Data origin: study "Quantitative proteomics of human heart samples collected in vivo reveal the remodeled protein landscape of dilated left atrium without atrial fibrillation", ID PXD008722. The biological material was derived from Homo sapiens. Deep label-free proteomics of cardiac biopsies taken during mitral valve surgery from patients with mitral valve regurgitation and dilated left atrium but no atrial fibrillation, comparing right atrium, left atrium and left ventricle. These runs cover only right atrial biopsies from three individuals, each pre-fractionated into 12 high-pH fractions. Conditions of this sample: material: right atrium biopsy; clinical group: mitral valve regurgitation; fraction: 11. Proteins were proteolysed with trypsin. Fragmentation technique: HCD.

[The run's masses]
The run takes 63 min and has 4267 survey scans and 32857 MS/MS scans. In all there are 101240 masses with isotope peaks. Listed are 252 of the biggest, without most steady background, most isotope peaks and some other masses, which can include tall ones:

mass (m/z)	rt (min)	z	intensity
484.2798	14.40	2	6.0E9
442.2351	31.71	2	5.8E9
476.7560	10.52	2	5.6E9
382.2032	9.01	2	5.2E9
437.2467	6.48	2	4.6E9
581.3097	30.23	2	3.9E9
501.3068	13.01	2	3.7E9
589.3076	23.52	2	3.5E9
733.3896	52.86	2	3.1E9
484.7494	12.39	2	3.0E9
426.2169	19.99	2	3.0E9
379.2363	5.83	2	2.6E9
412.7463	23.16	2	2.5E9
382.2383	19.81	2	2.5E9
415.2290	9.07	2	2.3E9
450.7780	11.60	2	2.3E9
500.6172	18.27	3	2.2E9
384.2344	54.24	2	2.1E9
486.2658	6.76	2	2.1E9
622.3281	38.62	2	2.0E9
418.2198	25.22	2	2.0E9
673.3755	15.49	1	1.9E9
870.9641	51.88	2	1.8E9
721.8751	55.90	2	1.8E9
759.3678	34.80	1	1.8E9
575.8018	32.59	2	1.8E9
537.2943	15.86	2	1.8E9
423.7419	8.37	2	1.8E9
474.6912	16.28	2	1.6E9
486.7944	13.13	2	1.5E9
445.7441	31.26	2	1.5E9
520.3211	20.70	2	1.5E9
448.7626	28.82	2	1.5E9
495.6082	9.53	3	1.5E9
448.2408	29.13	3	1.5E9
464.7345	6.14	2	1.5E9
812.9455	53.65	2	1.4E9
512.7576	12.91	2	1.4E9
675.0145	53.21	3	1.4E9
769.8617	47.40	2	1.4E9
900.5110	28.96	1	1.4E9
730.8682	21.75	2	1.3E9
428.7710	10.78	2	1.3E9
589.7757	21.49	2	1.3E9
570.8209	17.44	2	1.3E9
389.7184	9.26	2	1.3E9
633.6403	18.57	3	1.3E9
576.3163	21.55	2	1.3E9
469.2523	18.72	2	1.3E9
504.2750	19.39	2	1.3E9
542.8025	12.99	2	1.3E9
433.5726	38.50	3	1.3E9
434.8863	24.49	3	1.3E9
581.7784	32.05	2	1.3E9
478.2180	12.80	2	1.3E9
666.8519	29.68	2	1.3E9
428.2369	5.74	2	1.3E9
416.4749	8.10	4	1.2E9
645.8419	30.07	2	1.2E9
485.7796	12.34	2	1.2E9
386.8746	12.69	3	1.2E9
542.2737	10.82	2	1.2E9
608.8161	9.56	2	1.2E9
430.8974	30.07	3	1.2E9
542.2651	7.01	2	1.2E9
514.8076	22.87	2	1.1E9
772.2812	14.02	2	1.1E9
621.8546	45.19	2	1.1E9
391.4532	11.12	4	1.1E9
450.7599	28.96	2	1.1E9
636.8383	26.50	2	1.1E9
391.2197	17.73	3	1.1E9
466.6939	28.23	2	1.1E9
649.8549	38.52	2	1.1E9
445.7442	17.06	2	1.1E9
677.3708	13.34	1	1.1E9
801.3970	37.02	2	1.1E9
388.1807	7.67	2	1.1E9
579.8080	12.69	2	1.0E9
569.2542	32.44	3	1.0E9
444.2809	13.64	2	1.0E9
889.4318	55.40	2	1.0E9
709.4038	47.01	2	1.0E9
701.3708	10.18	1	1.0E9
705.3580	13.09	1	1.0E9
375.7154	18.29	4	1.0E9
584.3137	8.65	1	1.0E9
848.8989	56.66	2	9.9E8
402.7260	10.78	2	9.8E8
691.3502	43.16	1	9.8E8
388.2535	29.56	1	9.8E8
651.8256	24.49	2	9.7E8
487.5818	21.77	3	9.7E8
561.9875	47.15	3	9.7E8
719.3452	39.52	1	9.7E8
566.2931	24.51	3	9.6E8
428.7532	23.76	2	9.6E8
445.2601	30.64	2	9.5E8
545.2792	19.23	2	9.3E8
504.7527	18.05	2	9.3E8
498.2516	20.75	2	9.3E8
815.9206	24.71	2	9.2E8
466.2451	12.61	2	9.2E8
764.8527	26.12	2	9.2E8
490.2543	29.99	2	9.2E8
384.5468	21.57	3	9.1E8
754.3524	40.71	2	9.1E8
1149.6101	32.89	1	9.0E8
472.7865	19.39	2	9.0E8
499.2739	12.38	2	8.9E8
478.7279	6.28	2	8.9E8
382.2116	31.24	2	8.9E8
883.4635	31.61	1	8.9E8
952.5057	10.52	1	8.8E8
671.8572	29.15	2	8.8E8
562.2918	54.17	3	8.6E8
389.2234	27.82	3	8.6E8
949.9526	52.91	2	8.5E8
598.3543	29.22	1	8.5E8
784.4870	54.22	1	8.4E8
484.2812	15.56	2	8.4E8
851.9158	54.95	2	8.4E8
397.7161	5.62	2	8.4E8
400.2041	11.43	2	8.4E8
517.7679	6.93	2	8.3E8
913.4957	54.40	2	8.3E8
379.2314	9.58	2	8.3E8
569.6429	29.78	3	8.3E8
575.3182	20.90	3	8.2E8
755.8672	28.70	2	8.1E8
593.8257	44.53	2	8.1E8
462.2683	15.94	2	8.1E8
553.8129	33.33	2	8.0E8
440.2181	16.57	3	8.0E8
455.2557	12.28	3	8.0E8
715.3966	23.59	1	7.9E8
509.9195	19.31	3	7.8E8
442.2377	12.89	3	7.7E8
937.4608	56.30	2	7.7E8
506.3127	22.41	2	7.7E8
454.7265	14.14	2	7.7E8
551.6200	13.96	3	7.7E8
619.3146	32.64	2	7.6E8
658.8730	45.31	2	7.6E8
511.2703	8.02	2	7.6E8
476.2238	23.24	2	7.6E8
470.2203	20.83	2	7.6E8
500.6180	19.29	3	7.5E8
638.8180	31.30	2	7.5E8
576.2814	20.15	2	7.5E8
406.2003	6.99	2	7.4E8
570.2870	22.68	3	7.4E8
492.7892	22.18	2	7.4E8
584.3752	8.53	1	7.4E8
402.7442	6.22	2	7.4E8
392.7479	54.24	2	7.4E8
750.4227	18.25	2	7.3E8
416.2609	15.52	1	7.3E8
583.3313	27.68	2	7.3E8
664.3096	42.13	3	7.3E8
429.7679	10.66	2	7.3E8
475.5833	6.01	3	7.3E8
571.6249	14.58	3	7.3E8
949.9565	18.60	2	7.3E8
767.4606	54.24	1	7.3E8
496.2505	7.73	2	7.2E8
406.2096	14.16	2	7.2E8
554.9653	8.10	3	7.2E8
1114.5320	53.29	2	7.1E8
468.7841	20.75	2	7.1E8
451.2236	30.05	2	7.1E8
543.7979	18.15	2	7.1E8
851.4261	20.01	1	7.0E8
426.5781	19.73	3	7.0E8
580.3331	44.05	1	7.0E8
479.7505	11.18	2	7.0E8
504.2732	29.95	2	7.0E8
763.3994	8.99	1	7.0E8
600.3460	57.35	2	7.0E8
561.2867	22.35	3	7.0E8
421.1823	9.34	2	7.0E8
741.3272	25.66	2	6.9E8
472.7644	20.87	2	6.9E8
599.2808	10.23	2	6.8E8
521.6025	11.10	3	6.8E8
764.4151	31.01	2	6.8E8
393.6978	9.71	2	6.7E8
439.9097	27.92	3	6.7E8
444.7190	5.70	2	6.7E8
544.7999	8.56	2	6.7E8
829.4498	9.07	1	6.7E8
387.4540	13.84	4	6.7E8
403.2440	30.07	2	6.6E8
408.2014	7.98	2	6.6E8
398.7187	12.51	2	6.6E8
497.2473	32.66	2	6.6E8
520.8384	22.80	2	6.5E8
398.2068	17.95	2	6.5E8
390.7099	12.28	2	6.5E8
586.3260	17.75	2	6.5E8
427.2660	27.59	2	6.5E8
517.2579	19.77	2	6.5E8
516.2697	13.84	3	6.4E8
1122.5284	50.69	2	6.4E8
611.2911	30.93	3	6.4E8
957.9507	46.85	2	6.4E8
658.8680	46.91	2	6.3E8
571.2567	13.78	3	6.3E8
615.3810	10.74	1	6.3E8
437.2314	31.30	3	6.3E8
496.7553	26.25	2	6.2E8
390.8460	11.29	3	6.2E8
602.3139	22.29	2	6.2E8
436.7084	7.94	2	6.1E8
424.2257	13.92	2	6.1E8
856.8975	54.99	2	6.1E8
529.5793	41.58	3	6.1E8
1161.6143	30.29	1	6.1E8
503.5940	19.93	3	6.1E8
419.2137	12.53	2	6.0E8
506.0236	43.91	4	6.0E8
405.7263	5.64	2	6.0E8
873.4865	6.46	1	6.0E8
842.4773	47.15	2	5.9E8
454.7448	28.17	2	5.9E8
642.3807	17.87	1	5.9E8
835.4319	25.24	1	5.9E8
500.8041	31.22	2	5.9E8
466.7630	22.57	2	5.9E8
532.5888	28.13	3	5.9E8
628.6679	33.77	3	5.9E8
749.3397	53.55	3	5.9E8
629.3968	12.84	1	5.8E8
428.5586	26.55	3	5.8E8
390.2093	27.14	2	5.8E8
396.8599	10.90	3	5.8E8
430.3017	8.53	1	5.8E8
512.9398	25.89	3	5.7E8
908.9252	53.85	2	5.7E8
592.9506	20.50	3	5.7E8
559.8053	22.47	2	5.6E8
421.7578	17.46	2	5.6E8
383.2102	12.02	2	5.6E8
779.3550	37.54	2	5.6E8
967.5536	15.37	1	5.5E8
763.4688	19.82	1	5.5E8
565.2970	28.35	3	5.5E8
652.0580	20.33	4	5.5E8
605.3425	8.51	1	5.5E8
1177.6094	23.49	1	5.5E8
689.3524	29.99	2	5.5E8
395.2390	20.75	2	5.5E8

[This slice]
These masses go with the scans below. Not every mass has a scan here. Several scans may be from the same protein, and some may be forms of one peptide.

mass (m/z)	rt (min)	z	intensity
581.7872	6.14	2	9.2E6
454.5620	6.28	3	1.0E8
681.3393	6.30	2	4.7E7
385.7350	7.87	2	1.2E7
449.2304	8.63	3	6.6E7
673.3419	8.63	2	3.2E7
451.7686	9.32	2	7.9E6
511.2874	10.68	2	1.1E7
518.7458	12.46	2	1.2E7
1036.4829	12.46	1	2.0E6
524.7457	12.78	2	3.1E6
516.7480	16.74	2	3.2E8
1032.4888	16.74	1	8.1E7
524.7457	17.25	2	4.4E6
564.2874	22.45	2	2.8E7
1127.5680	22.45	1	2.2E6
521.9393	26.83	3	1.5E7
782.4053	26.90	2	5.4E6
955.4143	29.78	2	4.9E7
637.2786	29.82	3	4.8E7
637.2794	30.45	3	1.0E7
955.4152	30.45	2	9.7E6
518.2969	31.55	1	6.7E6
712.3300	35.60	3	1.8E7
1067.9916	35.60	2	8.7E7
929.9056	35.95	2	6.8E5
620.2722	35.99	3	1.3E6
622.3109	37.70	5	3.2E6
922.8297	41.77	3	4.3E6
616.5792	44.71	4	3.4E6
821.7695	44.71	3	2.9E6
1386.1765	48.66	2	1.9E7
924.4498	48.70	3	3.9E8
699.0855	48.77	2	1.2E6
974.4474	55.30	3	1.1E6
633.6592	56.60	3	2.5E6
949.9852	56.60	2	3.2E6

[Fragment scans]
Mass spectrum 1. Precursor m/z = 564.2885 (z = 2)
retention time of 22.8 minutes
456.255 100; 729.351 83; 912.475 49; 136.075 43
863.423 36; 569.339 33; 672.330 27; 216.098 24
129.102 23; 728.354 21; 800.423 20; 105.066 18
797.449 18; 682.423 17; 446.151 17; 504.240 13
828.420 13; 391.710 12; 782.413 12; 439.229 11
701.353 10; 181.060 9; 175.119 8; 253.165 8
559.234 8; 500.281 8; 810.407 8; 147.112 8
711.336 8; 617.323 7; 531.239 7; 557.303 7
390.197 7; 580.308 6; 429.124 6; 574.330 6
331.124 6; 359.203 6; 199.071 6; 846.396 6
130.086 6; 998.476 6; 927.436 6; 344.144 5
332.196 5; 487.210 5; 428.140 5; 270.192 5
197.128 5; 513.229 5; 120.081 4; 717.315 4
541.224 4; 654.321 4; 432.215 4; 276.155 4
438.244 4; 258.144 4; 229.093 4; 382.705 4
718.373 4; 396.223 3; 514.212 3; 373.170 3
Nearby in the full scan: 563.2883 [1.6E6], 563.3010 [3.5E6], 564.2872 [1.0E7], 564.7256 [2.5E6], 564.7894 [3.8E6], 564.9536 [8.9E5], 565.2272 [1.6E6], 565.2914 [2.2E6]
Leading candidate: SQDDIIPPSR [99%]
Fragment matches:
y1: 175.119
y3: 359.203
y4: 456.255
y5: 569.339
y6: 682.423
y7: 797.449
y8: 912.475
b2: 216.098
b3: 331.124
b4: 446.151
b5: 559.234
y4-H2O: 438.244
y4-NH3: 439.229
b2-NH3: 199.071
b4-H2O: 428.140
b4-NH3: 429.124
b5-H2O: 541.224
a5: 531.239
DDI internal: 344.144

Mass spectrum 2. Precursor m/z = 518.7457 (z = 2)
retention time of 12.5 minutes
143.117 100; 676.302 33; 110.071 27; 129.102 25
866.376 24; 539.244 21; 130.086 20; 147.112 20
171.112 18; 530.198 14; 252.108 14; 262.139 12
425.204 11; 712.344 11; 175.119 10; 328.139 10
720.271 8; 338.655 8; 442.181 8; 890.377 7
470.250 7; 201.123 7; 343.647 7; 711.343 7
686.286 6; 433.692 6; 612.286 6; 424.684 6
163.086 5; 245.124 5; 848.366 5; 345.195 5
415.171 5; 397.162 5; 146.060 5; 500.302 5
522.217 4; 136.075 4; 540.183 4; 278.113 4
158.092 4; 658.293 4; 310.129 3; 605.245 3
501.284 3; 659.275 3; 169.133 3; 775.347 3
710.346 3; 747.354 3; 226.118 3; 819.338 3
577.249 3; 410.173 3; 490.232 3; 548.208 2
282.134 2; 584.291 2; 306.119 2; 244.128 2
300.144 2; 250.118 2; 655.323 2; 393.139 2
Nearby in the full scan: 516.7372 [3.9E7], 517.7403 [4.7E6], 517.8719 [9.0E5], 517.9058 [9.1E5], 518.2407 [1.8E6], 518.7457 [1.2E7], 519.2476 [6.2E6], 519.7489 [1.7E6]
Leading candidate: GIW(+3.99)HNYDK [90%]
Fragment matches:
y1: 147.112
y2: 262.139
y3: 425.204
y4: 539.244
y5: 676.302
y5(2+): 338.655
y6: 866.376
y6(2+): 433.692
y7(2+): 490.232
b2: 171.112
b5: 612.286
b6: 775.347
b7: 890.377
y1-H2O: 129.102
y1-NH3: 130.086
y2-H2O: 244.128
y4-NH3: 522.217
y5-H2O: 658.293
y5-NH3: 659.275
y6-H2O: 848.366
y6-H2O(2+): 424.684
a2: 143.117
a5: 584.291
a6: 747.354
NY-CO internal: 250.118
HN internal: 252.108
NY internal: 278.113
W(+3.99)H-CO internal: 300.144
W(+3.99)H internal: 328.139
NYD internal: 393.139
HNY internal: 415.171
W(+3.99)HN internal: 442.181
HNYD internal: 530.198
W(+3.99)HNY internal: 605.245
immonium H: 110.071
immonium Y: 136.075

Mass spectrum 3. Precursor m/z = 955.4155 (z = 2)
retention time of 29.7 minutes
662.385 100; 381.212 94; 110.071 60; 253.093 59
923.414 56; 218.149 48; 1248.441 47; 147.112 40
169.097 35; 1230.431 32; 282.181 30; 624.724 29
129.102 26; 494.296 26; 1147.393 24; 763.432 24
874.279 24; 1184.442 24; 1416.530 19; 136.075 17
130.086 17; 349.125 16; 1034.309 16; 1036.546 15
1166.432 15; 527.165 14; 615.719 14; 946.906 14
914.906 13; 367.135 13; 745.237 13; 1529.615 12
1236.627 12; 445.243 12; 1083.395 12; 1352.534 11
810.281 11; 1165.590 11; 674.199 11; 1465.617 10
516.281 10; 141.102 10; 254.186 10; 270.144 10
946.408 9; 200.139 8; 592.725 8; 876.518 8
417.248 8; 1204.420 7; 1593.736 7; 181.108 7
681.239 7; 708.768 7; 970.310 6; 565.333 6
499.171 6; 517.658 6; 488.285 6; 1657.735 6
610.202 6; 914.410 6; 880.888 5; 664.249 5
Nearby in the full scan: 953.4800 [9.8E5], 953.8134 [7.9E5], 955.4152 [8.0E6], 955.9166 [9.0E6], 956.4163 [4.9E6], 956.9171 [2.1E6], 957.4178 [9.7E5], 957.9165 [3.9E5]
Leading candidate: HN(+0.98)NC(+57.02)M(+15.99)AEC(+57.02)LTPAIYAK [98%]
Fragment matches:
y1: 147.112
y2: 218.149
y3: 381.212
y4: 494.296
y5: 565.333
y6: 662.385
y7: 763.432
y8: 876.518
y9: 1036.546
y10: 1165.590
y11: 1236.627
y14: 1657.735
b2: 253.093
b3: 367.135
b4: 527.165
b5: 674.199
b6: 745.237
b7: 874.279
b8: 1034.309
b8(2+): 517.658
b9: 1147.393
b10: 1248.441
b10(2+): 624.724
b12: 1416.530
b12(2+): 708.768
b13: 1529.615
y1-H2O: 129.102
y1-NH3: 130.086
y2-H2O: 200.139
y14-CH4SO: 1593.736
b3-H2O: 349.125
b5-CH4SO: 610.202
b6-CH4SO: 681.239
b7-CH4SO: 810.281
b8-CH4SO: 970.310
b9-CH4SO: 1083.395
b10-CH4SO: 1184.442
b10-H2O: 1230.431
b10-H2O(2+): 615.719
b11-H2O(2+): 664.249
b12-CH4SO: 1352.534
b13-CH4SO: 1465.617
a4: 499.171
precursor-CH4SO(2+): 923.414
precursor-H2O(2+): 946.408
precursor-NH3(2+): 946.906
PA-CO internal: 141.102
PA internal: 169.097
TPA internal: 270.144
PAI internal: 282.181
PAIY internal: 445.243
PAIYA internal: 516.281
immonium H: 110.071
immonium Y: 136.075

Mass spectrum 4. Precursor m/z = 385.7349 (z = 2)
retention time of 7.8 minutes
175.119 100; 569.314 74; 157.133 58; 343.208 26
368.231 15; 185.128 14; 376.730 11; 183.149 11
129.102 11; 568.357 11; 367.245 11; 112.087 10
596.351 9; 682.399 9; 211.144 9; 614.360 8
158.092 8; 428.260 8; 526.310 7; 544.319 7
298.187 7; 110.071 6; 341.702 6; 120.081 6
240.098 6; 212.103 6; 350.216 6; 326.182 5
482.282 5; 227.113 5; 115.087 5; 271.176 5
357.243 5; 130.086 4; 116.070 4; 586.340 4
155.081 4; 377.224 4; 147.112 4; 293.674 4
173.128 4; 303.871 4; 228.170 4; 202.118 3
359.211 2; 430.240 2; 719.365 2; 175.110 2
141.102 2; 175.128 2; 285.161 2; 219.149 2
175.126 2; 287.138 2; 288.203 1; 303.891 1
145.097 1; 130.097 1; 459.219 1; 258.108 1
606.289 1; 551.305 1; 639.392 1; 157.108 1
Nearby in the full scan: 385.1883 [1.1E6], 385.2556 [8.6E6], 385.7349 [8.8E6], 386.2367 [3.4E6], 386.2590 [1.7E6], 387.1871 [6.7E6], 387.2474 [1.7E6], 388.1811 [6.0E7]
Leading candidate: LARSPAR [70%]; ALRSPAR [10%]
The order of two neighbouring residues is in doubt.
Fragment matches (first sequence):
y1: 175.119
y3: 343.208
y4: 430.240
y5: 586.340
y5(2+): 293.674
b2: 185.128
b4: 428.260
b6: 596.351
y1-H2O: 157.108
y1-NH3: 158.092
y3-NH3: 326.182
y5-NH3: 569.314
y5-NH3(2+): 285.161
a2: 157.133
a6: 568.357
precursor-H2O(2+): 376.730
precursor-NH3(2+): 377.224
immonium R-NH3: 112.087

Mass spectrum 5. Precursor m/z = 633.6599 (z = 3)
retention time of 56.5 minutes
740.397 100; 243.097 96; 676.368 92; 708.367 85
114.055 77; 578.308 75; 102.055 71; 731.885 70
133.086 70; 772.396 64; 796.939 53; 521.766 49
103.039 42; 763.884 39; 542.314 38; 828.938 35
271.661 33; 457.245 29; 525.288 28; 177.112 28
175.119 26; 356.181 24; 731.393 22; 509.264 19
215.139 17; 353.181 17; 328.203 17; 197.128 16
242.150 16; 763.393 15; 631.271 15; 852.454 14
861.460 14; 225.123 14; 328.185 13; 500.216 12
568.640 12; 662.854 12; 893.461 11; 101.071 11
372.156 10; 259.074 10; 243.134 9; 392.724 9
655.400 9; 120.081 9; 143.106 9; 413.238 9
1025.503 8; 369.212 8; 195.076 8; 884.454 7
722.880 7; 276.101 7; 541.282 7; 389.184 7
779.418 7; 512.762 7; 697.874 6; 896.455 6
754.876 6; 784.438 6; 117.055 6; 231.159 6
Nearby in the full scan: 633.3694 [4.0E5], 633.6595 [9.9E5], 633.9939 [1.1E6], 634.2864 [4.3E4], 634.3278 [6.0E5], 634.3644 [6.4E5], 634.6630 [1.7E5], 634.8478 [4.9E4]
Leading candidate: (+42.01)-AELQM(+15.99)LLEEEIPGGRR [99%]
Fragment matches:
y1: 175.119
y5: 542.314
y5(2+): 271.661
y6: 655.400
y6(2+): 328.203
y7: 784.438
y7(2+): 392.724
y8(2+): 457.245
y9(2+): 521.766
y10(2+): 578.308
y12(2+): 708.367
y13(2+): 772.396
y14(2+): 828.938
y15(2+): 893.461
b1: 114.055
b2: 243.097
b3: 356.181
b5: 631.271
y5-NH3: 525.288
y8-NH3: 896.455
y9-NH3: 1025.503
y9-H2O(2+): 512.762
y12-CH4SO(2+): 676.368
y13-CH4SO(2+): 740.397
y13-H2O(2+): 763.393
y13-NH3(2+): 763.884
y14-CH4SO(2+): 796.939
y15-CH4SO(2+): 861.460
y15-H2O(2+): 884.454
a3: 328.185
EL-CO internal: 215.139
EL-H2O internal: 225.123
LQ internal: 242.150
EL internal: 243.134
QM(+15.99) internal: 276.101
LQM(+15.99) internal: 389.184
immonium Q: 101.071
immonium E: 102.055

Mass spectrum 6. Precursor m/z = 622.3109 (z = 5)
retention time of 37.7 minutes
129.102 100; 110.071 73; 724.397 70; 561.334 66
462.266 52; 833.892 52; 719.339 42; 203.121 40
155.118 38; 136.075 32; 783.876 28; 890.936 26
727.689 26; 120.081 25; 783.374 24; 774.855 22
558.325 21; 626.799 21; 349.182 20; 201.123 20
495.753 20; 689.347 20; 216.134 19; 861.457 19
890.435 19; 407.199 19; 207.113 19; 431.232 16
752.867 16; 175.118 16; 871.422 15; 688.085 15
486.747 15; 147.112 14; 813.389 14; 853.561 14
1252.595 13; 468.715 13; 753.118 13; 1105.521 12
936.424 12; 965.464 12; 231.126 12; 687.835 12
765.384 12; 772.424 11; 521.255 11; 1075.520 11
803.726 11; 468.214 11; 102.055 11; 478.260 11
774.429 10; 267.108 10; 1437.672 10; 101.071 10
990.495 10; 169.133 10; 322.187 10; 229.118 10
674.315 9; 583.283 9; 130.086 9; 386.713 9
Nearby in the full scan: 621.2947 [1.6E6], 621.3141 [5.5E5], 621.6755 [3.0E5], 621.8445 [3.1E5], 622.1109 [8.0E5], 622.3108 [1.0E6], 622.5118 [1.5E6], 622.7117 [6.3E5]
Leading candidate: VMKHTTDLDASKITQGQFDEHYVLSSR at M+1 [99%]
Fragment matches:
y1: 175.118
y3: 349.182
y4: 462.266
y5: 561.334
y6: 724.397
y7: 861.457
y7(2+): 431.232
y8: 990.495
y8(2+): 495.753
y9: 1105.521
y10: 1252.595
y10(2+): 626.799
y12: 1437.672
y12(2+): 719.339
y13(2+): 783.374
y14(2+): 833.892
y15(2+): 890.435
y18(3+): 689.347
y19(3+): 727.689
y20(3+): 765.384
y21(3+): 803.726
b7: 813.389
b7(2+): 407.199
b9(2+): 521.255
y8-H2O(2+): 486.747
y13-NH3(2+): 774.855
b4-H2O: 478.260
a2: 203.121
LS internal: 201.123
SK internal: 216.134
DL internal: 229.118
EH internal: 267.108
immonium Q: 101.071
immonium E: 102.055
immonium H: 110.071
immonium F: 120.081
immonium Y: 136.075
y13(2+) isotope: 783.876
y15(2+) isotope: 890.936

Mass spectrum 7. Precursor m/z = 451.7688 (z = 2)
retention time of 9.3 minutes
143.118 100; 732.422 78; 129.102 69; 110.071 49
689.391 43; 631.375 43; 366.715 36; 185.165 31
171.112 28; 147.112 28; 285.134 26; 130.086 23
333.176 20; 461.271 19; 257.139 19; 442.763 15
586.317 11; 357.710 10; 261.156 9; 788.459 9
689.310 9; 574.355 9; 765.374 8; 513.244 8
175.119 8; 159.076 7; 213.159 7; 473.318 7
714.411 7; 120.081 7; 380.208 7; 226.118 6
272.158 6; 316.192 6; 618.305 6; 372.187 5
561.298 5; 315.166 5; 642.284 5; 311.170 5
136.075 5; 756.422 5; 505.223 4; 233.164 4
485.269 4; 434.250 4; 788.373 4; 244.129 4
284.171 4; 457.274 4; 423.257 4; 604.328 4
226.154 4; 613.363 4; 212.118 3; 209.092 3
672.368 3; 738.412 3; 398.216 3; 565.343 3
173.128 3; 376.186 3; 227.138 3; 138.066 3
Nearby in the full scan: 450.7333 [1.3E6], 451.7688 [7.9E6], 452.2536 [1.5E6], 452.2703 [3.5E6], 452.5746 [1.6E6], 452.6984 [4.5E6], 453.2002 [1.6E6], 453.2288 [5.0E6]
Leading candidate: GLTGIKGEK [99%]
Fragment matches:
y1: 147.112
y3: 333.176
y4: 461.271
y5: 574.355
y6: 631.375
y6(2+): 316.192
y7: 732.422
y7(2+): 366.715
y8(2+): 423.257
b2: 171.112
b3: 272.158
b8: 756.422
y1-H2O: 129.102
y1-NH3: 130.086
y3-H2O: 315.166
y6-H2O: 613.363
y7-H2O: 714.411
y7-H2O(2+): 357.710
b4-H2O: 311.170
b8-H2O: 738.412
a2: 143.118
precursor-H2O(2+): 442.763
TG internal: 159.076

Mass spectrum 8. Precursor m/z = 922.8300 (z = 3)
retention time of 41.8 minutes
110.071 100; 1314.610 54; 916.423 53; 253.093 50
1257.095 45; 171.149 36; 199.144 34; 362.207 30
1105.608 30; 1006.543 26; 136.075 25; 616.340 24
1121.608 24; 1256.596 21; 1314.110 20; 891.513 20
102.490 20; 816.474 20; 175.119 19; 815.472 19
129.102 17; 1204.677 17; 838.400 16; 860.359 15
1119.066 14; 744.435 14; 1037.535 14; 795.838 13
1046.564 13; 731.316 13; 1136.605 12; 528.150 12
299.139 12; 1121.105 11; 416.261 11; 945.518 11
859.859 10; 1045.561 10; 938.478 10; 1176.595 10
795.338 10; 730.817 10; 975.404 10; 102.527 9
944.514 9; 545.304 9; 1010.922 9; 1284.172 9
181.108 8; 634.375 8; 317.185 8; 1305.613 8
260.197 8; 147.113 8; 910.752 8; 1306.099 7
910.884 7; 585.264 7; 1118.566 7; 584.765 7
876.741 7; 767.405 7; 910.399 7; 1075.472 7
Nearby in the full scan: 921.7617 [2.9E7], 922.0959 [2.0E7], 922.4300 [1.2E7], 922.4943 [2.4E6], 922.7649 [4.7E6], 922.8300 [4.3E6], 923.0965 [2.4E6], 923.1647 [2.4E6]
Leading candidate: VVYYPTRGGKPDEVVVDGTVSSTVLK at M+1 [90%]
Fragment matches:
y1: 147.113
y2: 260.197
y6: 634.375
y9: 891.513
y10: 1006.543
y11: 1105.608
y12: 1204.677
y22(2+): 1121.105
y24(2+): 1284.172
b2: 199.144
b3: 362.207
b10: 1121.608
y1-H2O: 129.102
y8-H2O: 816.474
a2: 171.149
immonium Y: 136.075

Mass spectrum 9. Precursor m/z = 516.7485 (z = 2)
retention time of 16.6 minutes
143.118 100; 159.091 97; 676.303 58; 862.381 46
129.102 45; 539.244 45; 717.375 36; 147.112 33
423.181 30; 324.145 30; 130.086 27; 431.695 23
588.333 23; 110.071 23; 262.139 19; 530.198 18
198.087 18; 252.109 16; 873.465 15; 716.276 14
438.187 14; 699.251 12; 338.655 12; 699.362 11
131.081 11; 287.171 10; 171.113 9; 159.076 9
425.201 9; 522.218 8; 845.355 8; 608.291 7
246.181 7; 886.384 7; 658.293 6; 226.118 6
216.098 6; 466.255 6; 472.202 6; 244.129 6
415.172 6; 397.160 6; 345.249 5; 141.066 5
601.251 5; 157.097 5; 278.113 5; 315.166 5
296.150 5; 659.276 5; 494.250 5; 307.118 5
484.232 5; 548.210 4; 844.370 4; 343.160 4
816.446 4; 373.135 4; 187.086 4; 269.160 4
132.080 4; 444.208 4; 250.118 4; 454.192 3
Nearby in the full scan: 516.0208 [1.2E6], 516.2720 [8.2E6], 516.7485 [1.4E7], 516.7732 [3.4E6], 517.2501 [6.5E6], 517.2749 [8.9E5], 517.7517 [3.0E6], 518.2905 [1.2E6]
Relative to scan 2, this peptide measures about 3.99 Da lighter. The peaks in common include scan 2's b2, y1, y2, y3, y4, y5 and y5(2+). Shifted by that mass, divided by the ion's charge: that scan's b5 to 608.291, b7 to 886.384, y6 to 862.381, y6(2+) to 431.695.
Leading candidate: GIWHNYDK [99%]
Fragment matches:
y1: 147.112
y2: 262.139
y3: 425.201
y4: 539.244
y5: 676.303
y5(2+): 338.655
y6: 862.381
y6(2+): 431.695
b2: 171.113
b4: 494.250
b5: 608.291
b7: 886.384
y1-H2O: 129.102
y1-NH3: 130.086
y2-H2O: 244.129
y4-NH3: 522.218
y5-H2O: 658.293
y5-NH3: 659.276
y6-H2O: 844.370
y6-NH3: 845.355
y6-NH3(2+): 423.181
a2: 143.118
a4: 466.255
NY-CO internal: 250.118
HN internal: 252.109
NY internal: 278.113
WH-CO internal: 296.150
WH internal: 324.145
HNY internal: 415.172
WHN internal: 438.187
HNYD internal: 530.198
WHNY internal: 601.251
immonium H: 110.071
immonium W: 159.091
Looks chimeric with: ASGVEGADVVK [z=2] - b2 159.076, b3 216.098, y2 246.181, b4 315.166, y3 345.249, b5 444.208, y6 588.333, y7 717.375, y8 816.446, y9 873.465

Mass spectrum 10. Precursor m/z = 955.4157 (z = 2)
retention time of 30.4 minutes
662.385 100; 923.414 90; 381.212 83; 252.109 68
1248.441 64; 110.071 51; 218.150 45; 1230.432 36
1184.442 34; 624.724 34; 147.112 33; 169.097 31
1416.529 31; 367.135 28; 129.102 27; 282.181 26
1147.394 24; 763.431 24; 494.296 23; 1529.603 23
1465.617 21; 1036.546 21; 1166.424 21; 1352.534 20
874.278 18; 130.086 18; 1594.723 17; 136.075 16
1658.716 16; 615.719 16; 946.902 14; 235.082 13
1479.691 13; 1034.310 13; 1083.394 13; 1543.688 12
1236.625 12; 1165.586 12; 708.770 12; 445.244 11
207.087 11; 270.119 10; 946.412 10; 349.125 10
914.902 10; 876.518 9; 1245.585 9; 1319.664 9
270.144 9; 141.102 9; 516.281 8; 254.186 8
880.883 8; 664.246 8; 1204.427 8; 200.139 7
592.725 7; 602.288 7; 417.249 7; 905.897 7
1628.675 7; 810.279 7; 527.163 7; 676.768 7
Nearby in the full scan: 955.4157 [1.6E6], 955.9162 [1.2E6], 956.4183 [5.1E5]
Same precursor as scan 3. A modification may sit on another residue here, which would move the fragments between the two sites. The peaks in common include scan 3's y3, y4, y6, y7, y8, y9, y10 and y11.
Leading candidate: HNN(+0.98)C(+57.02)M(+15.99)AEC(+57.02)LTPAIYAK [99%]
Fragment matches:
y1: 147.112
y2: 218.150
y3: 381.212
y4: 494.296
y6: 662.385
y7: 763.431
y8: 876.518
y9: 1036.546
y10: 1165.586
y11: 1236.625
y13: 1543.688
y14: 1658.716
b2: 252.109
b3: 367.135
b4: 527.163
b7: 874.278
b8: 1034.310
b9: 1147.394
b10: 1248.441
b10(2+): 624.724
b12: 1416.529
b12(2+): 708.770
b13: 1529.603
y1-H2O: 129.102
y1-NH3: 130.086
y2-H2O: 200.139
y12-CH4SO: 1319.664
y13-CH4SO: 1479.691
y14-CH4SO: 1594.723
b2-NH3: 235.082
b3-H2O: 349.125
b7-CH4SO: 810.279
b9-CH4SO: 1083.394
b10-CH4SO: 1184.442
b10-H2O: 1230.432
b10-H2O(2+): 615.719
b11-H2O(2+): 664.246
b12-CH4SO: 1352.534
b13-CH4SO: 1465.617
b14-CH4SO: 1628.675
precursor-CH4SO(2+): 923.414
precursor-H2O(2+): 946.412
precursor-NH3(2+): 946.902
PA-CO internal: 141.102
PA internal: 169.097
TPA internal: 270.144
PAI internal: 282.181
PAIY internal: 445.244
PAIYA internal: 516.281
immonium H: 110.071
immonium Y: 136.075

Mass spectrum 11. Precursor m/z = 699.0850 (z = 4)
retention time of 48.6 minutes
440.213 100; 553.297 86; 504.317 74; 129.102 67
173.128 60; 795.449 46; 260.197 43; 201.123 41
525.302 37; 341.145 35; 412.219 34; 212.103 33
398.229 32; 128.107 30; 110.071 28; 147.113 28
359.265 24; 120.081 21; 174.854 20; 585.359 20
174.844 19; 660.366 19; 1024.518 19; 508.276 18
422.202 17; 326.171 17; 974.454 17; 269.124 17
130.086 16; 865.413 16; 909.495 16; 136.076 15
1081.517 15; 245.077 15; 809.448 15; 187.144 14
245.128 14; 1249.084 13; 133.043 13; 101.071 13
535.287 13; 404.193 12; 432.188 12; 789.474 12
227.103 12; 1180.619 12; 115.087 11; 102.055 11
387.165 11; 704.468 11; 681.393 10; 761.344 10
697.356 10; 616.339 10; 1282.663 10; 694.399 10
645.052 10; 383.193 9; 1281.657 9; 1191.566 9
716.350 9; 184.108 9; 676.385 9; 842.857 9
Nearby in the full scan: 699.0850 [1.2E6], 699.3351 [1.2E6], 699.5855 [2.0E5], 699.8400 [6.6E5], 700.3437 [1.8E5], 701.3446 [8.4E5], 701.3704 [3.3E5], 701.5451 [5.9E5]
Leading candidate: VTPNGYTLDQC(+57.02)IQTGVDNPGHPFIK, carrying a sodium ion in place of a proton (+21.982 Da) at an undetermined site [90%]
Fragment matches:
y1: 147.113
y2: 260.197
y4: 504.317
y7: 795.449
y7(2+): 398.229
y8: 909.495
y9: 1024.518
y11: 1180.619
y12: 1281.657
y14(3+): 508.276
y17(2+): 974.454
y19(2+): 1081.517
y21(2+): 1191.566
b2: 201.123
b4: 412.219
y1-H2O: 129.102
y1-NH3: 130.086
y10-H2O(2+): 553.297
a2: 173.128
PN-CO internal: 184.108
PN internal: 212.103
PF internal: 245.128
PNG internal: 269.124
PNGY internal: 432.188
immonium Q: 101.071
immonium H: 110.071
immonium F: 120.081
immonium C(cam): 133.043
immonium Y: 136.076
y12 isotope: 1282.663

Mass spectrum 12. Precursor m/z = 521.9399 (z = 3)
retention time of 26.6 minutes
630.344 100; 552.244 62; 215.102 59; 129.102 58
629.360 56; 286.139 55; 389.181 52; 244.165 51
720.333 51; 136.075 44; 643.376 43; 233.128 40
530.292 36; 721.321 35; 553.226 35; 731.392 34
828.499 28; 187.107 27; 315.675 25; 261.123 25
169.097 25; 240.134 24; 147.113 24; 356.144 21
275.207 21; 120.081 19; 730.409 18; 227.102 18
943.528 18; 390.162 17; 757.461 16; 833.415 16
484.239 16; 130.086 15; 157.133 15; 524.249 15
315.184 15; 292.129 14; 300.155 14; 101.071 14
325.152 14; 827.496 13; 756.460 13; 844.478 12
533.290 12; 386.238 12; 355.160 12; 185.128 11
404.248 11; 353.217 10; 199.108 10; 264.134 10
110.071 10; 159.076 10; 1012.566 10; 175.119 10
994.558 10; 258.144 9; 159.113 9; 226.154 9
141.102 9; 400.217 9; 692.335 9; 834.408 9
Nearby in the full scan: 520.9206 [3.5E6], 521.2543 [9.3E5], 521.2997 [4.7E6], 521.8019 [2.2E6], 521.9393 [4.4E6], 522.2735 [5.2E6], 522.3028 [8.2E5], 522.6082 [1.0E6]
Leading candidate: PYQYPALTPEQ(+0.98)KK [98%]
Fragment matches:
y1: 147.113
y2: 275.207
y3: 404.248
y4: 533.290
y5: 630.344
y5(2+): 315.675
y6: 731.392
y7: 844.478
y9: 1012.566
b2: 261.123
b3: 389.181
b4: 552.244
b6: 720.333
b7: 833.415
y1-H2O: 129.102
y1-NH3: 130.086
y3-H2O: 386.238
y4-H2O(2+): 258.144
y9-H2O: 994.558
a2: 233.128
a4: 524.249
a6: 692.335
PEQ(+0.98) internal: 356.144
PEQ(+0.98)K internal: 484.239
immonium Q: 101.071
immonium Y: 136.075

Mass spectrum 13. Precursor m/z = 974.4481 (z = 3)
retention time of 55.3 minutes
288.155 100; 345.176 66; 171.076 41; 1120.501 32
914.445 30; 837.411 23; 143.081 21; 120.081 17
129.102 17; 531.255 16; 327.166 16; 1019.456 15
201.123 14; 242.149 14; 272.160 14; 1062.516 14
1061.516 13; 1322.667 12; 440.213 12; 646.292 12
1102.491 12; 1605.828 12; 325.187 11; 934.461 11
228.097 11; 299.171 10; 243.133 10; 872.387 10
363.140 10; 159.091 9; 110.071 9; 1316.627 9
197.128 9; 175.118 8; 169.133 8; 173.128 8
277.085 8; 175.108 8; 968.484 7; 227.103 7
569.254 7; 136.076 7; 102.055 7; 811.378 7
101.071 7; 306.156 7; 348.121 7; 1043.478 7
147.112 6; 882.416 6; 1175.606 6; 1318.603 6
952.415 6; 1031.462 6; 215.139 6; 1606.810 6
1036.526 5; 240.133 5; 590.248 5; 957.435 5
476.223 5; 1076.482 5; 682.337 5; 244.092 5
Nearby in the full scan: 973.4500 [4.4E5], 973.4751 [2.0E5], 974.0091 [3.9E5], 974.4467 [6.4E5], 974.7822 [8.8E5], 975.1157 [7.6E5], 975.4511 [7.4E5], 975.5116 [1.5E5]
Leading candidate: APHPDQPEFTPVQDELEAM(+15.99)ELWGP(+15.99)GV [25%]; APHPDQPEFTP(+15.99)VQDELEAMELWGP(+15.99)GV [10%]
The site of the modification is ambiguous.
Fragment matches (first sequence):
y2: 175.108
y3: 288.155
y4: 345.176
y5: 531.255
b3: 306.156
b6: 646.292
b8: 872.387
b9: 1019.456
b10: 1120.501
b12: 1316.627
y4-H2O: 327.166
b10-H2O: 1102.491
b17-NH3(2+): 957.435
GP(+15.99)G internal: 228.097
PVQ internal: 325.187
EAM(+15.99) internal: 348.121
PVQD internal: 440.213
PVQDE internal: 569.254
PVQDEL internal: 682.337
immonium Q: 101.071
immonium E: 102.055
immonium H: 110.071
immonium F: 120.081
immonium W: 159.091

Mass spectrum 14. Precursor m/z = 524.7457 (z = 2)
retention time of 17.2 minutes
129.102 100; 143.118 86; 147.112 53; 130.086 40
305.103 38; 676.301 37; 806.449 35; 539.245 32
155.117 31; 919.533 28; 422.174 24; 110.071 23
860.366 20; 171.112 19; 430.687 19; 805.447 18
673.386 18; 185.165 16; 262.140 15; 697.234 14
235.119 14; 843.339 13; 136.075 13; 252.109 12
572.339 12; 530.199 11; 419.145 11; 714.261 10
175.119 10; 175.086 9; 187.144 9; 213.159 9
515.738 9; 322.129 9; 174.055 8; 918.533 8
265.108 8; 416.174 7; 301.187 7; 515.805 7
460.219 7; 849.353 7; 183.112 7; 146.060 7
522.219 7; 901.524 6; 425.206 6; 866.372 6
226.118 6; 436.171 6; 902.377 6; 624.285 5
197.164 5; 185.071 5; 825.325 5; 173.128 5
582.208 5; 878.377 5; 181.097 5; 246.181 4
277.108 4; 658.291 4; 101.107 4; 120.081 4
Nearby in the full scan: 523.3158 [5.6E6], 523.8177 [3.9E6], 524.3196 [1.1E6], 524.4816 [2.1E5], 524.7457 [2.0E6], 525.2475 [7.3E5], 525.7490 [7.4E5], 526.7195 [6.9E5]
Against scan 9, this peptide measures about 15.99 Da heavier. Recurring here: scan 9's b2, y1, y2, y3, y4 and y5. Moved by the same mass: that scan's b5 to 624.285, b7 to 902.377, y6 to 878.377.
Leading candidate: GIW(+15.99)HNYDK [75%]
Fragment matches:
y1: 147.112
y2: 262.140
y3: 425.206
y4: 539.245
y5: 676.301
y6: 878.377
b2: 171.112
b5: 624.285
b7: 902.377
y1-H2O: 129.102
y1-NH3: 130.086
y4-NH3: 522.219
y5-H2O: 658.291
y6-H2O: 860.366
y6-H2O(2+): 430.687
a2: 143.118
precursor-H2O(2+): 515.738
HN internal: 252.109
HNYD internal: 530.199
immonium K: 101.107
immonium H: 110.071
immonium Y: 136.075

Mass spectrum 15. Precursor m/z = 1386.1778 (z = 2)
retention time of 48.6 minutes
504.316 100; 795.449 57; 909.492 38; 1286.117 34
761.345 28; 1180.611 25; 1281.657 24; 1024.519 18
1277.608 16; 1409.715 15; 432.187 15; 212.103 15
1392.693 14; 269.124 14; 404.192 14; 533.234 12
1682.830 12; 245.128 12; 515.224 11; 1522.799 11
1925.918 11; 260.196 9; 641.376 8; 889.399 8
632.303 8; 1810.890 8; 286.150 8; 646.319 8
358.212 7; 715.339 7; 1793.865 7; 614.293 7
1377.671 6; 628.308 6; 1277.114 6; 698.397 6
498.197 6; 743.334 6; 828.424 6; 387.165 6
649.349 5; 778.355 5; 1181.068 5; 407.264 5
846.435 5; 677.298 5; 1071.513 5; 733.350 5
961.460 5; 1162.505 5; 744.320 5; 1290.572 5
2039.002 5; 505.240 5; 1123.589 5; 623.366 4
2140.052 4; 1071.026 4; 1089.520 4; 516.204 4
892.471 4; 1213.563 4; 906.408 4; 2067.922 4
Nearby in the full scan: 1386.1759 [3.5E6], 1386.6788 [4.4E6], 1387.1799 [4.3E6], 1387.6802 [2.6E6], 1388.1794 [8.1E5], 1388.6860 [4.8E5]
Compared with scan 11, the neutral mass is about 21.97 Da lighter. Recurring here: that scan's y2, y4, y7, y8, y9, y11 and y12.
Leading candidate: VTPNGYTLDQC(+57.02)IQTGVDNPGHPFIK [99%]
Fragment matches:
y2: 260.196
y3: 407.264
y4: 504.316
y5: 641.376
y6: 698.397
y7: 795.449
y8: 909.492
y9: 1024.519
y10: 1123.589
y11: 1180.611
y12: 1281.657
y13: 1409.715
y14: 1522.799
y15: 1682.830
y16: 1810.890
y17: 1925.918
y18: 2039.002
y19: 2140.052
y23(2+): 1286.117
b6: 632.303
b7: 733.350
b8: 846.435
b9: 961.460
b10: 1089.520
y8-NH3: 892.471
y13-NH3: 1392.693
y16-NH3: 1793.865
y23-H2O(2+): 1277.114
y23-NH3(2+): 1277.608
b6-H2O: 614.293
b7-H2O: 715.339
b8-H2O: 828.424
b10-H2O: 1071.513
precursor-NH3(2+): 1377.671
PN internal: 212.103
PF internal: 245.128
PNG internal: 269.124
PFI internal: 358.212
PNGY internal: 432.187
PNGYT internal: 533.234
PNGYTL internal: 646.319
PGHPFI internal: 649.349

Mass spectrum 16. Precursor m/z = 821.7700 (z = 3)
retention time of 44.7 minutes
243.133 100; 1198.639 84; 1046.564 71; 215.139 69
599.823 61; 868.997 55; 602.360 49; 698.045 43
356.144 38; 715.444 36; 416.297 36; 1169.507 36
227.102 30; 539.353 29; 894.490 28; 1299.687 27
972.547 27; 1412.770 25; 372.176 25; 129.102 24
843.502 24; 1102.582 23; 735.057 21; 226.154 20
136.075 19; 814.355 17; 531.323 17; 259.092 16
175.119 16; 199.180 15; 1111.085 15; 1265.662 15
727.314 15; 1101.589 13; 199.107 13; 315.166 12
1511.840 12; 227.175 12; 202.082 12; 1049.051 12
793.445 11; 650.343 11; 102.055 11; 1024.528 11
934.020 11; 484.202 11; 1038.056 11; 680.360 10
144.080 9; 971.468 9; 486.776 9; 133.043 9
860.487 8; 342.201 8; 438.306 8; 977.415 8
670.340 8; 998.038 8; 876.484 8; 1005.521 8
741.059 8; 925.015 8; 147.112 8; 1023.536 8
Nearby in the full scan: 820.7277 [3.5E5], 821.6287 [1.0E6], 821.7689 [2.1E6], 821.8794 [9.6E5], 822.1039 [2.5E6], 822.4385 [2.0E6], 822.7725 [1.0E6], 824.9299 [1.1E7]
Leading candidate: LEEPEEPKVLTPEEQLADKLR [99%]
Fragment matches:
y1: 175.119
y3: 416.297
y4: 531.323
y5: 602.360
y6: 715.444
y7: 843.502
y8: 972.547
y8(2+): 486.776
y9: 1101.589
y10: 1198.639
y10(2+): 599.823
y11: 1299.687
y11(2+): 650.343
y12: 1412.770
y13: 1511.840
y15(2+): 868.997
y17(2+): 998.038
y18(2+): 1046.564
y18(3+): 698.045
y19(2+): 1111.085
y19(3+): 741.059
b2: 243.133
b3: 372.176
b6: 727.314
b11: 1265.662
y15-NH3(2+): 860.487
y18-NH3(2+): 1038.056
y19-NH3(2+): 1102.582
a2: 215.139
TP internal: 199.107
PK internal: 226.154
EP internal: 227.102
EE internal: 259.092
ADK internal: 315.166
EEP internal: 356.144
PKVL internal: 438.306
PEEQ internal: 484.202
PKVLT internal: 539.353
PEEPKV internal: 680.360
immonium E: 102.055

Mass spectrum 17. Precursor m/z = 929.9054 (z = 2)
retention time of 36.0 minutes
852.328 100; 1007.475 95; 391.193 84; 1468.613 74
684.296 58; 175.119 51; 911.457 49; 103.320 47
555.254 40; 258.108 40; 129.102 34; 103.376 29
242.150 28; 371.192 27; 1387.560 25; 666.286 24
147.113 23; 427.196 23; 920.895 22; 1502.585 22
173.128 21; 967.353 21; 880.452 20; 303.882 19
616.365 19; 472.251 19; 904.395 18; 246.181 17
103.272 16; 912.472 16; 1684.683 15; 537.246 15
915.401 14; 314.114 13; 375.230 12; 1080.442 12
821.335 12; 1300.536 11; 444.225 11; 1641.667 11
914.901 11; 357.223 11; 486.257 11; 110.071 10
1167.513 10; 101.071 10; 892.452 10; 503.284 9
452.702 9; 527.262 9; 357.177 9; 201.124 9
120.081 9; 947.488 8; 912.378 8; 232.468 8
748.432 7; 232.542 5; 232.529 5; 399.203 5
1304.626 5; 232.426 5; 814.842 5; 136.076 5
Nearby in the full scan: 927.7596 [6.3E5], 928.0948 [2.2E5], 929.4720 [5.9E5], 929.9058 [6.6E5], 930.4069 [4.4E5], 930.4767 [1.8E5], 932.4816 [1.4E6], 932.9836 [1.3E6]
Leading candidate: SIRDSGYIDC(+57.02)WDSER [99%]
Fragment matches:
y1: 175.119
y3: 391.193
y6: 852.328
y7: 967.353
y8: 1080.442
y10: 1300.536
y11: 1387.560
y12: 1502.585
b2: 201.124
b3: 357.223
b4: 472.251
b8: 892.452
b9: 1007.475
b10: 1167.513
b12: 1468.613
b14: 1684.683
y13-NH3: 1641.667
y13-NH3(2+): 821.335
a2: 173.128
precursor-H2O(2+): 920.895
immonium Y: 136.076

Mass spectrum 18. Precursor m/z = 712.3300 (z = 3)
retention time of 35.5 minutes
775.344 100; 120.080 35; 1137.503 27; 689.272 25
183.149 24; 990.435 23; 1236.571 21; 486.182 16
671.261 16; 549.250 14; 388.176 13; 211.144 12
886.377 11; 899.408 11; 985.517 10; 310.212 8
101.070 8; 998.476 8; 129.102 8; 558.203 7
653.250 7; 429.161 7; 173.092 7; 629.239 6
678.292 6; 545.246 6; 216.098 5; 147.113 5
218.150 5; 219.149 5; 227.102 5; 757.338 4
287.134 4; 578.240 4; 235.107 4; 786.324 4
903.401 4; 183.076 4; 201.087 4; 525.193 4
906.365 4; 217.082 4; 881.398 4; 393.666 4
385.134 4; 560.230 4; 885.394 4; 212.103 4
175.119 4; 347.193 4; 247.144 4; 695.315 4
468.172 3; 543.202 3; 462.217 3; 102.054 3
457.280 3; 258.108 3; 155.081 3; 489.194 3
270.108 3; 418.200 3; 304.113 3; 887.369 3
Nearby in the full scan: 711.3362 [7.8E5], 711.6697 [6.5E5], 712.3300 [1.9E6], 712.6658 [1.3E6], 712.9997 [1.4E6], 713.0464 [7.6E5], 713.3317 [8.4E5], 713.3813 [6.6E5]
Leading candidate: EASDTGQPIVFSQPESDEAK [99%]
Fragment matches:
y1: 147.113
y2: 218.150
y3: 347.193
y4: 462.217
y5: 549.250
y6: 678.292
y7: 775.344
y7(2+): 388.176
y8: 903.401
y9: 990.435
y10: 1137.503
y11: 1236.571
b2: 201.087
b7: 689.272
b8: 786.324
b9: 899.408
b10: 998.476
y1-H2O: 129.102
y7-H2O: 757.338
y8-H2O: 885.394
y8-NH3: 886.377
b2-H2O: 183.076
b3-H2O: 270.108
b4-H2O: 385.134
b5-H2O: 486.182
b6-H2O: 543.202
b7-H2O: 671.261
b9-H2O: 881.398
a1: 102.054
a2: 173.092
PI-CO internal: 183.149
PI internal: 211.144
SQ internal: 216.098
DT internal: 217.082
VF-CO internal: 219.149
PE internal: 227.102
FS internal: 235.107
VF internal: 247.144
TGQ internal: 287.134
SDT internal: 304.113
PIV internal: 310.212
PESD internal: 429.161
PIVF internal: 457.280
PESDE internal: 558.203
PESDEA internal: 629.239
immonium Q: 101.070
immonium F: 120.080

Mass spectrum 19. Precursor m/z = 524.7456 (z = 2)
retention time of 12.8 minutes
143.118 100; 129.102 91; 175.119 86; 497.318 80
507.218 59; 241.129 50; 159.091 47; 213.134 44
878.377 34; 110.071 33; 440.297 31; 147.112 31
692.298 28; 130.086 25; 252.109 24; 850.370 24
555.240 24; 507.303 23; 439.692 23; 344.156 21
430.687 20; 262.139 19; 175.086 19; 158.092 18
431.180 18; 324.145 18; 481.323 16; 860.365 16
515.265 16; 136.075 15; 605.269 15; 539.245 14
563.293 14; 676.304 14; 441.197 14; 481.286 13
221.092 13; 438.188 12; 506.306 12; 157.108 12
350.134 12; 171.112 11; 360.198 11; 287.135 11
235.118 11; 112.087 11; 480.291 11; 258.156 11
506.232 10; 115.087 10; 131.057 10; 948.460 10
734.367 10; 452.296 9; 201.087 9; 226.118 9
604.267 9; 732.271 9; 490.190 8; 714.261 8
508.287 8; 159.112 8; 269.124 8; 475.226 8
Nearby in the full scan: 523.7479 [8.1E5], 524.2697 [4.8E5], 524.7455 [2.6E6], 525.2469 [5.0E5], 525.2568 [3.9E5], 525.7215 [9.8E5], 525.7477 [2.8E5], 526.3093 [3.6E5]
Relative to scan 9, this peptide measures about 15.99 Da heavier. Shared peaks include scan 9's b2, y1, y2, y4 and y5. Shifted by that mass, divided by the ion's charge: that scan's y6 to 878.377, y6(2+) to 439.692.
Leading candidate: GIW(+15.99)HNYDK [70%]
Fragment matches:
y1: 147.112
y2: 262.139
y4: 539.245
y5: 676.304
y6: 878.377
y6(2+): 439.692
b2: 171.112
y1-H2O: 129.102
y1-NH3: 130.086
y6-H2O: 860.365
y6-H2O(2+): 430.687
y6-NH3(2+): 431.180
a2: 143.118
immonium H: 110.071
immonium Y: 136.075
immonium W: 159.091

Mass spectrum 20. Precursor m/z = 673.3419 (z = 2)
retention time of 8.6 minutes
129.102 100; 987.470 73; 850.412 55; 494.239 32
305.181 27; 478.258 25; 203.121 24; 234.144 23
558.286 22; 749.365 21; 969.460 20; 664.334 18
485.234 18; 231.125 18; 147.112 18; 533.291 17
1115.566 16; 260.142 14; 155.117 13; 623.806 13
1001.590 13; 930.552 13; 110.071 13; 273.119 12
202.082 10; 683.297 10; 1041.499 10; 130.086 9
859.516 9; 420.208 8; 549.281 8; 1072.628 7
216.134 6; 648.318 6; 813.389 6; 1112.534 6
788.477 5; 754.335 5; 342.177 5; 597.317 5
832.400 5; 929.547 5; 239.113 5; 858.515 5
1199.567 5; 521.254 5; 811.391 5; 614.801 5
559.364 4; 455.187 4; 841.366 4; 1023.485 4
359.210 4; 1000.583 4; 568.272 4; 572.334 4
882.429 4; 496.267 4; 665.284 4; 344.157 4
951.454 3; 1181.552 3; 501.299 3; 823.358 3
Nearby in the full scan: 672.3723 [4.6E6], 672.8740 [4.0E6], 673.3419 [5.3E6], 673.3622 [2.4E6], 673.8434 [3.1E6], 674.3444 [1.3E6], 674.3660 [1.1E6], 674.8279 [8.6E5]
Leading candidate: VMKHTTDLDASK [99%]
Fragment matches:
y1: 147.112
y2: 234.144
y3: 305.181
y4: 420.208
y5: 533.291
y6: 648.318
y7: 749.365
y8: 850.412
y9: 987.470
y9(2+): 494.239
y10: 1115.566
y10(2+): 558.286
y11(2+): 623.806
b3: 359.210
b4: 496.267
b5: 597.317
b7: 813.389
b9: 1041.499
b9(2+): 521.254
b10: 1112.534
b11: 1199.567
y1-H2O: 129.102
y1-NH3: 130.086
y2-H2O: 216.134
y8-H2O: 832.400
y9-H2O: 969.460
y9-H2O(2+): 485.234
y10-H2O(2+): 549.281
y11-H2O(2+): 614.801
b4-H2O: 478.258
b9-H2O: 1023.485
b11-H2O: 1181.552
a2: 203.121
precursor-H2O(2+): 664.334
HT internal: 239.113
MK internal: 260.142
HTTD internal: 455.187
immonium H: 110.071
Looks chimeric with: SNAAAAALDKKQR [z=2] - b2 202.082, b3 273.119, b4 344.157, y4 559.364, y7 858.515, y8 929.547, y9 1000.583

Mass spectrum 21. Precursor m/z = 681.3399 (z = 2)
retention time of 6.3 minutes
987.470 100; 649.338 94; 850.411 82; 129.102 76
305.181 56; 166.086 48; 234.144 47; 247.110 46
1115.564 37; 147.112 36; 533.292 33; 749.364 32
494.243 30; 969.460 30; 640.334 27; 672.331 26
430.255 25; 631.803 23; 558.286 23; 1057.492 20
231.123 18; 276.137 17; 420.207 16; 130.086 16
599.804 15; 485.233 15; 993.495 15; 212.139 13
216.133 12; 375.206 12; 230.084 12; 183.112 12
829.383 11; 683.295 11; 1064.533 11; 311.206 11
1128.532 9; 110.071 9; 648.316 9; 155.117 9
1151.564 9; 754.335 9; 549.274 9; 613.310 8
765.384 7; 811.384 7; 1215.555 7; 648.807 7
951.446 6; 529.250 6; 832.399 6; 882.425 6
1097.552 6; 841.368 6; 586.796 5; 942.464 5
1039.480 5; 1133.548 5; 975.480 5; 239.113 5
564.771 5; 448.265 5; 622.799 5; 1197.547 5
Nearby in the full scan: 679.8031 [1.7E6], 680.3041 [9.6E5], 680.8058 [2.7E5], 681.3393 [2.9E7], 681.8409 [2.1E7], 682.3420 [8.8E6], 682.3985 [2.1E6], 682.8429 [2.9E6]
Relative to scan 20, the neutral mass is about 16.00 Da heavier. Shared peaks include scan 20's y5, y6, y7, y8, y9, y9(2+), y10 and y10(2+). Shifted by that mass, divided by the ion's charge: that scan's b3 to 375.206, b5 to 613.310, b7 to 829.383, b9 to 1057.492, b9(2+) to 529.250.
Leading candidate: VM(+15.99)KHTTDLDASK [99%]
Fragment matches:
y1: 147.112
y2: 234.144
y3: 305.181
y4: 420.207
y5: 533.292
y6: 648.316
y7: 749.364
y8: 850.411
y9: 987.470
y9(2+): 494.243
y10: 1115.564
y10(2+): 558.286
y11(2+): 631.803
b2: 247.110
b3: 375.206
b5: 613.310
b7: 829.383
b8: 942.464
b9: 1057.492
b9(2+): 529.250
b10: 1128.532
b10(2+): 564.771
b11: 1215.555
y1-H2O: 129.102
y1-NH3: 130.086
y2-H2O: 216.133
y8-H2O: 832.399
y9-H2O: 969.460
y9-H2O(2+): 485.233
y10-H2O: 1097.552
y11-CH4SO(2+): 599.804
y11-H2O(2+): 622.799
b2-CH4SO: 183.112
b3-CH4SO: 311.206
b4-CH4SO: 448.265
b7-CH4SO: 765.384
b9-CH4SO: 993.495
b9-H2O: 1039.480
b10-CH4SO: 1064.533
b11-CH4SO: 1151.564
b11-H2O: 1197.547
precursor-CH4SO(2+): 649.338
precursor-H2O(2+): 672.331
HT internal: 239.113
M(+15.99)K internal: 276.137
immonium H: 110.071

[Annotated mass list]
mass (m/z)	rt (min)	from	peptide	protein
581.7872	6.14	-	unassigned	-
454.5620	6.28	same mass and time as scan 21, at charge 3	VM(+15.99)KHTTDLDASK	CKMT2
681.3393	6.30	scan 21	VM(+15.99)KHTTDLDASK	CKMT2
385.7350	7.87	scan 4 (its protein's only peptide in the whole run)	LARSPAR (uncertain)	ARID4A (or a close relative), if the peptide is right (rests on one peptide)
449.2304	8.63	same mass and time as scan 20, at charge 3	VMKHTTDLDASK	CKMT2
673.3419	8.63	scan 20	VMKHTTDLDASK	CKMT2
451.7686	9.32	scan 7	GLTGIKGEK	COL14A1
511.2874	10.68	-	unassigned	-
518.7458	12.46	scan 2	GIW(+3.99)HNYDK	CKMT2
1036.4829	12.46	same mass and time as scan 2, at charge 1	GIW(+3.99)HNYDK	CKMT2
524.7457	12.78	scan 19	GIW(+15.99)HNYDK (uncertain)	CKMT2, if the peptide is right
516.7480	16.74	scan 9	GIWHNYDK	CKMT2
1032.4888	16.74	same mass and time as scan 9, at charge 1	GIWHNYDK	CKMT2
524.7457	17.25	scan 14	GIW(+15.99)HNYDK (uncertain)	CKMT2, if the peptide is right
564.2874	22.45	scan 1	SQDDIIPPSR	COL14A1
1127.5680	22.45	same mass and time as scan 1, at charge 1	SQDDIIPPSR	COL14A1
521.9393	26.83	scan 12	PYQYPALTPEQ(+0.98)KK	ALDOA
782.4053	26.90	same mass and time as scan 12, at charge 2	PYQYPALTPEQ(+0.98)KK	ALDOA
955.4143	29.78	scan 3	HN(+0.98)NC(+57.02)M(+15.99)AEC(+57.02)LTPAIYAK	CKMT2
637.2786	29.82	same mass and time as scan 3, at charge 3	HN(+0.98)NC(+57.02)M(+15.99)AEC(+57.02)LTPAIYAK	CKMT2
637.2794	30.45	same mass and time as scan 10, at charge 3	HNN(+0.98)C(+57.02)M(+15.99)AEC(+57.02)LTPAIYAK	CKMT2
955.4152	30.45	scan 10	HNN(+0.98)C(+57.02)M(+15.99)AEC(+57.02)LTPAIYAK	CKMT2
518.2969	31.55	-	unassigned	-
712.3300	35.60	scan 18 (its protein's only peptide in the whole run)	EASDTGQPIVFSQPESDEAK	NUBPL (rests on one peptide)
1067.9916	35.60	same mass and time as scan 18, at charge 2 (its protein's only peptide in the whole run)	EASDTGQPIVFSQPESDEAK	NUBPL (rests on one peptide)
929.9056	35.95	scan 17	SIRDSGYIDC(+57.02)WDSER	LIMCH1
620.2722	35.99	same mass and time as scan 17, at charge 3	SIRDSGYIDC(+57.02)WDSER	LIMCH1
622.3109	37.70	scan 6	VMKHTTDLDASKITQGQFDEHYVLSSR at M+1	CKMT2
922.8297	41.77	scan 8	VVYYPTRGGKPDEVVVDGTVSSTVLK at M+1	COL14A1
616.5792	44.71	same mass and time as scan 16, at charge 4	LEEPEEPKVLTPEEQLADKLR	EIF3J
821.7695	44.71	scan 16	LEEPEEPKVLTPEEQLADKLR	EIF3J
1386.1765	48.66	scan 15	VTPNGYTLDQC(+57.02)IQTGVDNPGHPFIK	CKMT2
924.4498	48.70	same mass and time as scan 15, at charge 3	VTPNGYTLDQC(+57.02)IQTGVDNPGHPFIK	CKMT2
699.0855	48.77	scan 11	VTPNGYTLDQC(+57.02)IQTGVDNPGHPFIK with a sodium ion in place of a proton (+21.982 Da) (unlocalised)	CKMT2
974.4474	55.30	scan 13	APHPDQPEFTPVQDELEAM(+15.99)ELWGP(+15.99)GV (only a guess)	COL14A1, if the peptide is right
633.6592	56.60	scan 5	(+42.01)-AELQM(+15.99)LLEEEIPGGRR	ABI2
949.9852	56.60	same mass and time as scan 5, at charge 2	(+42.01)-AELQM(+15.99)LLEEEIPGGRR	ABI2

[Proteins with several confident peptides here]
- Scans 1, 7 and 8: 3 peptides of Collagen alpha-1(XIV) chain (COL14A1, Q05707). These scans cover residues 271-280, 385-410 and 1693-1701 of its 1796 residues. Scan 13 may belong here too.
- Scans 2, 3, 6, 9, 10, 11, 15, 20 and 21: 5 peptides of Creatine kinase S-type, mitochondrial (CKMT2, P17540). These scans cover residues 60-75, 80-104, 138-164 and 250-257 of its 419 residues. Scans 14 and 19 may belong here too.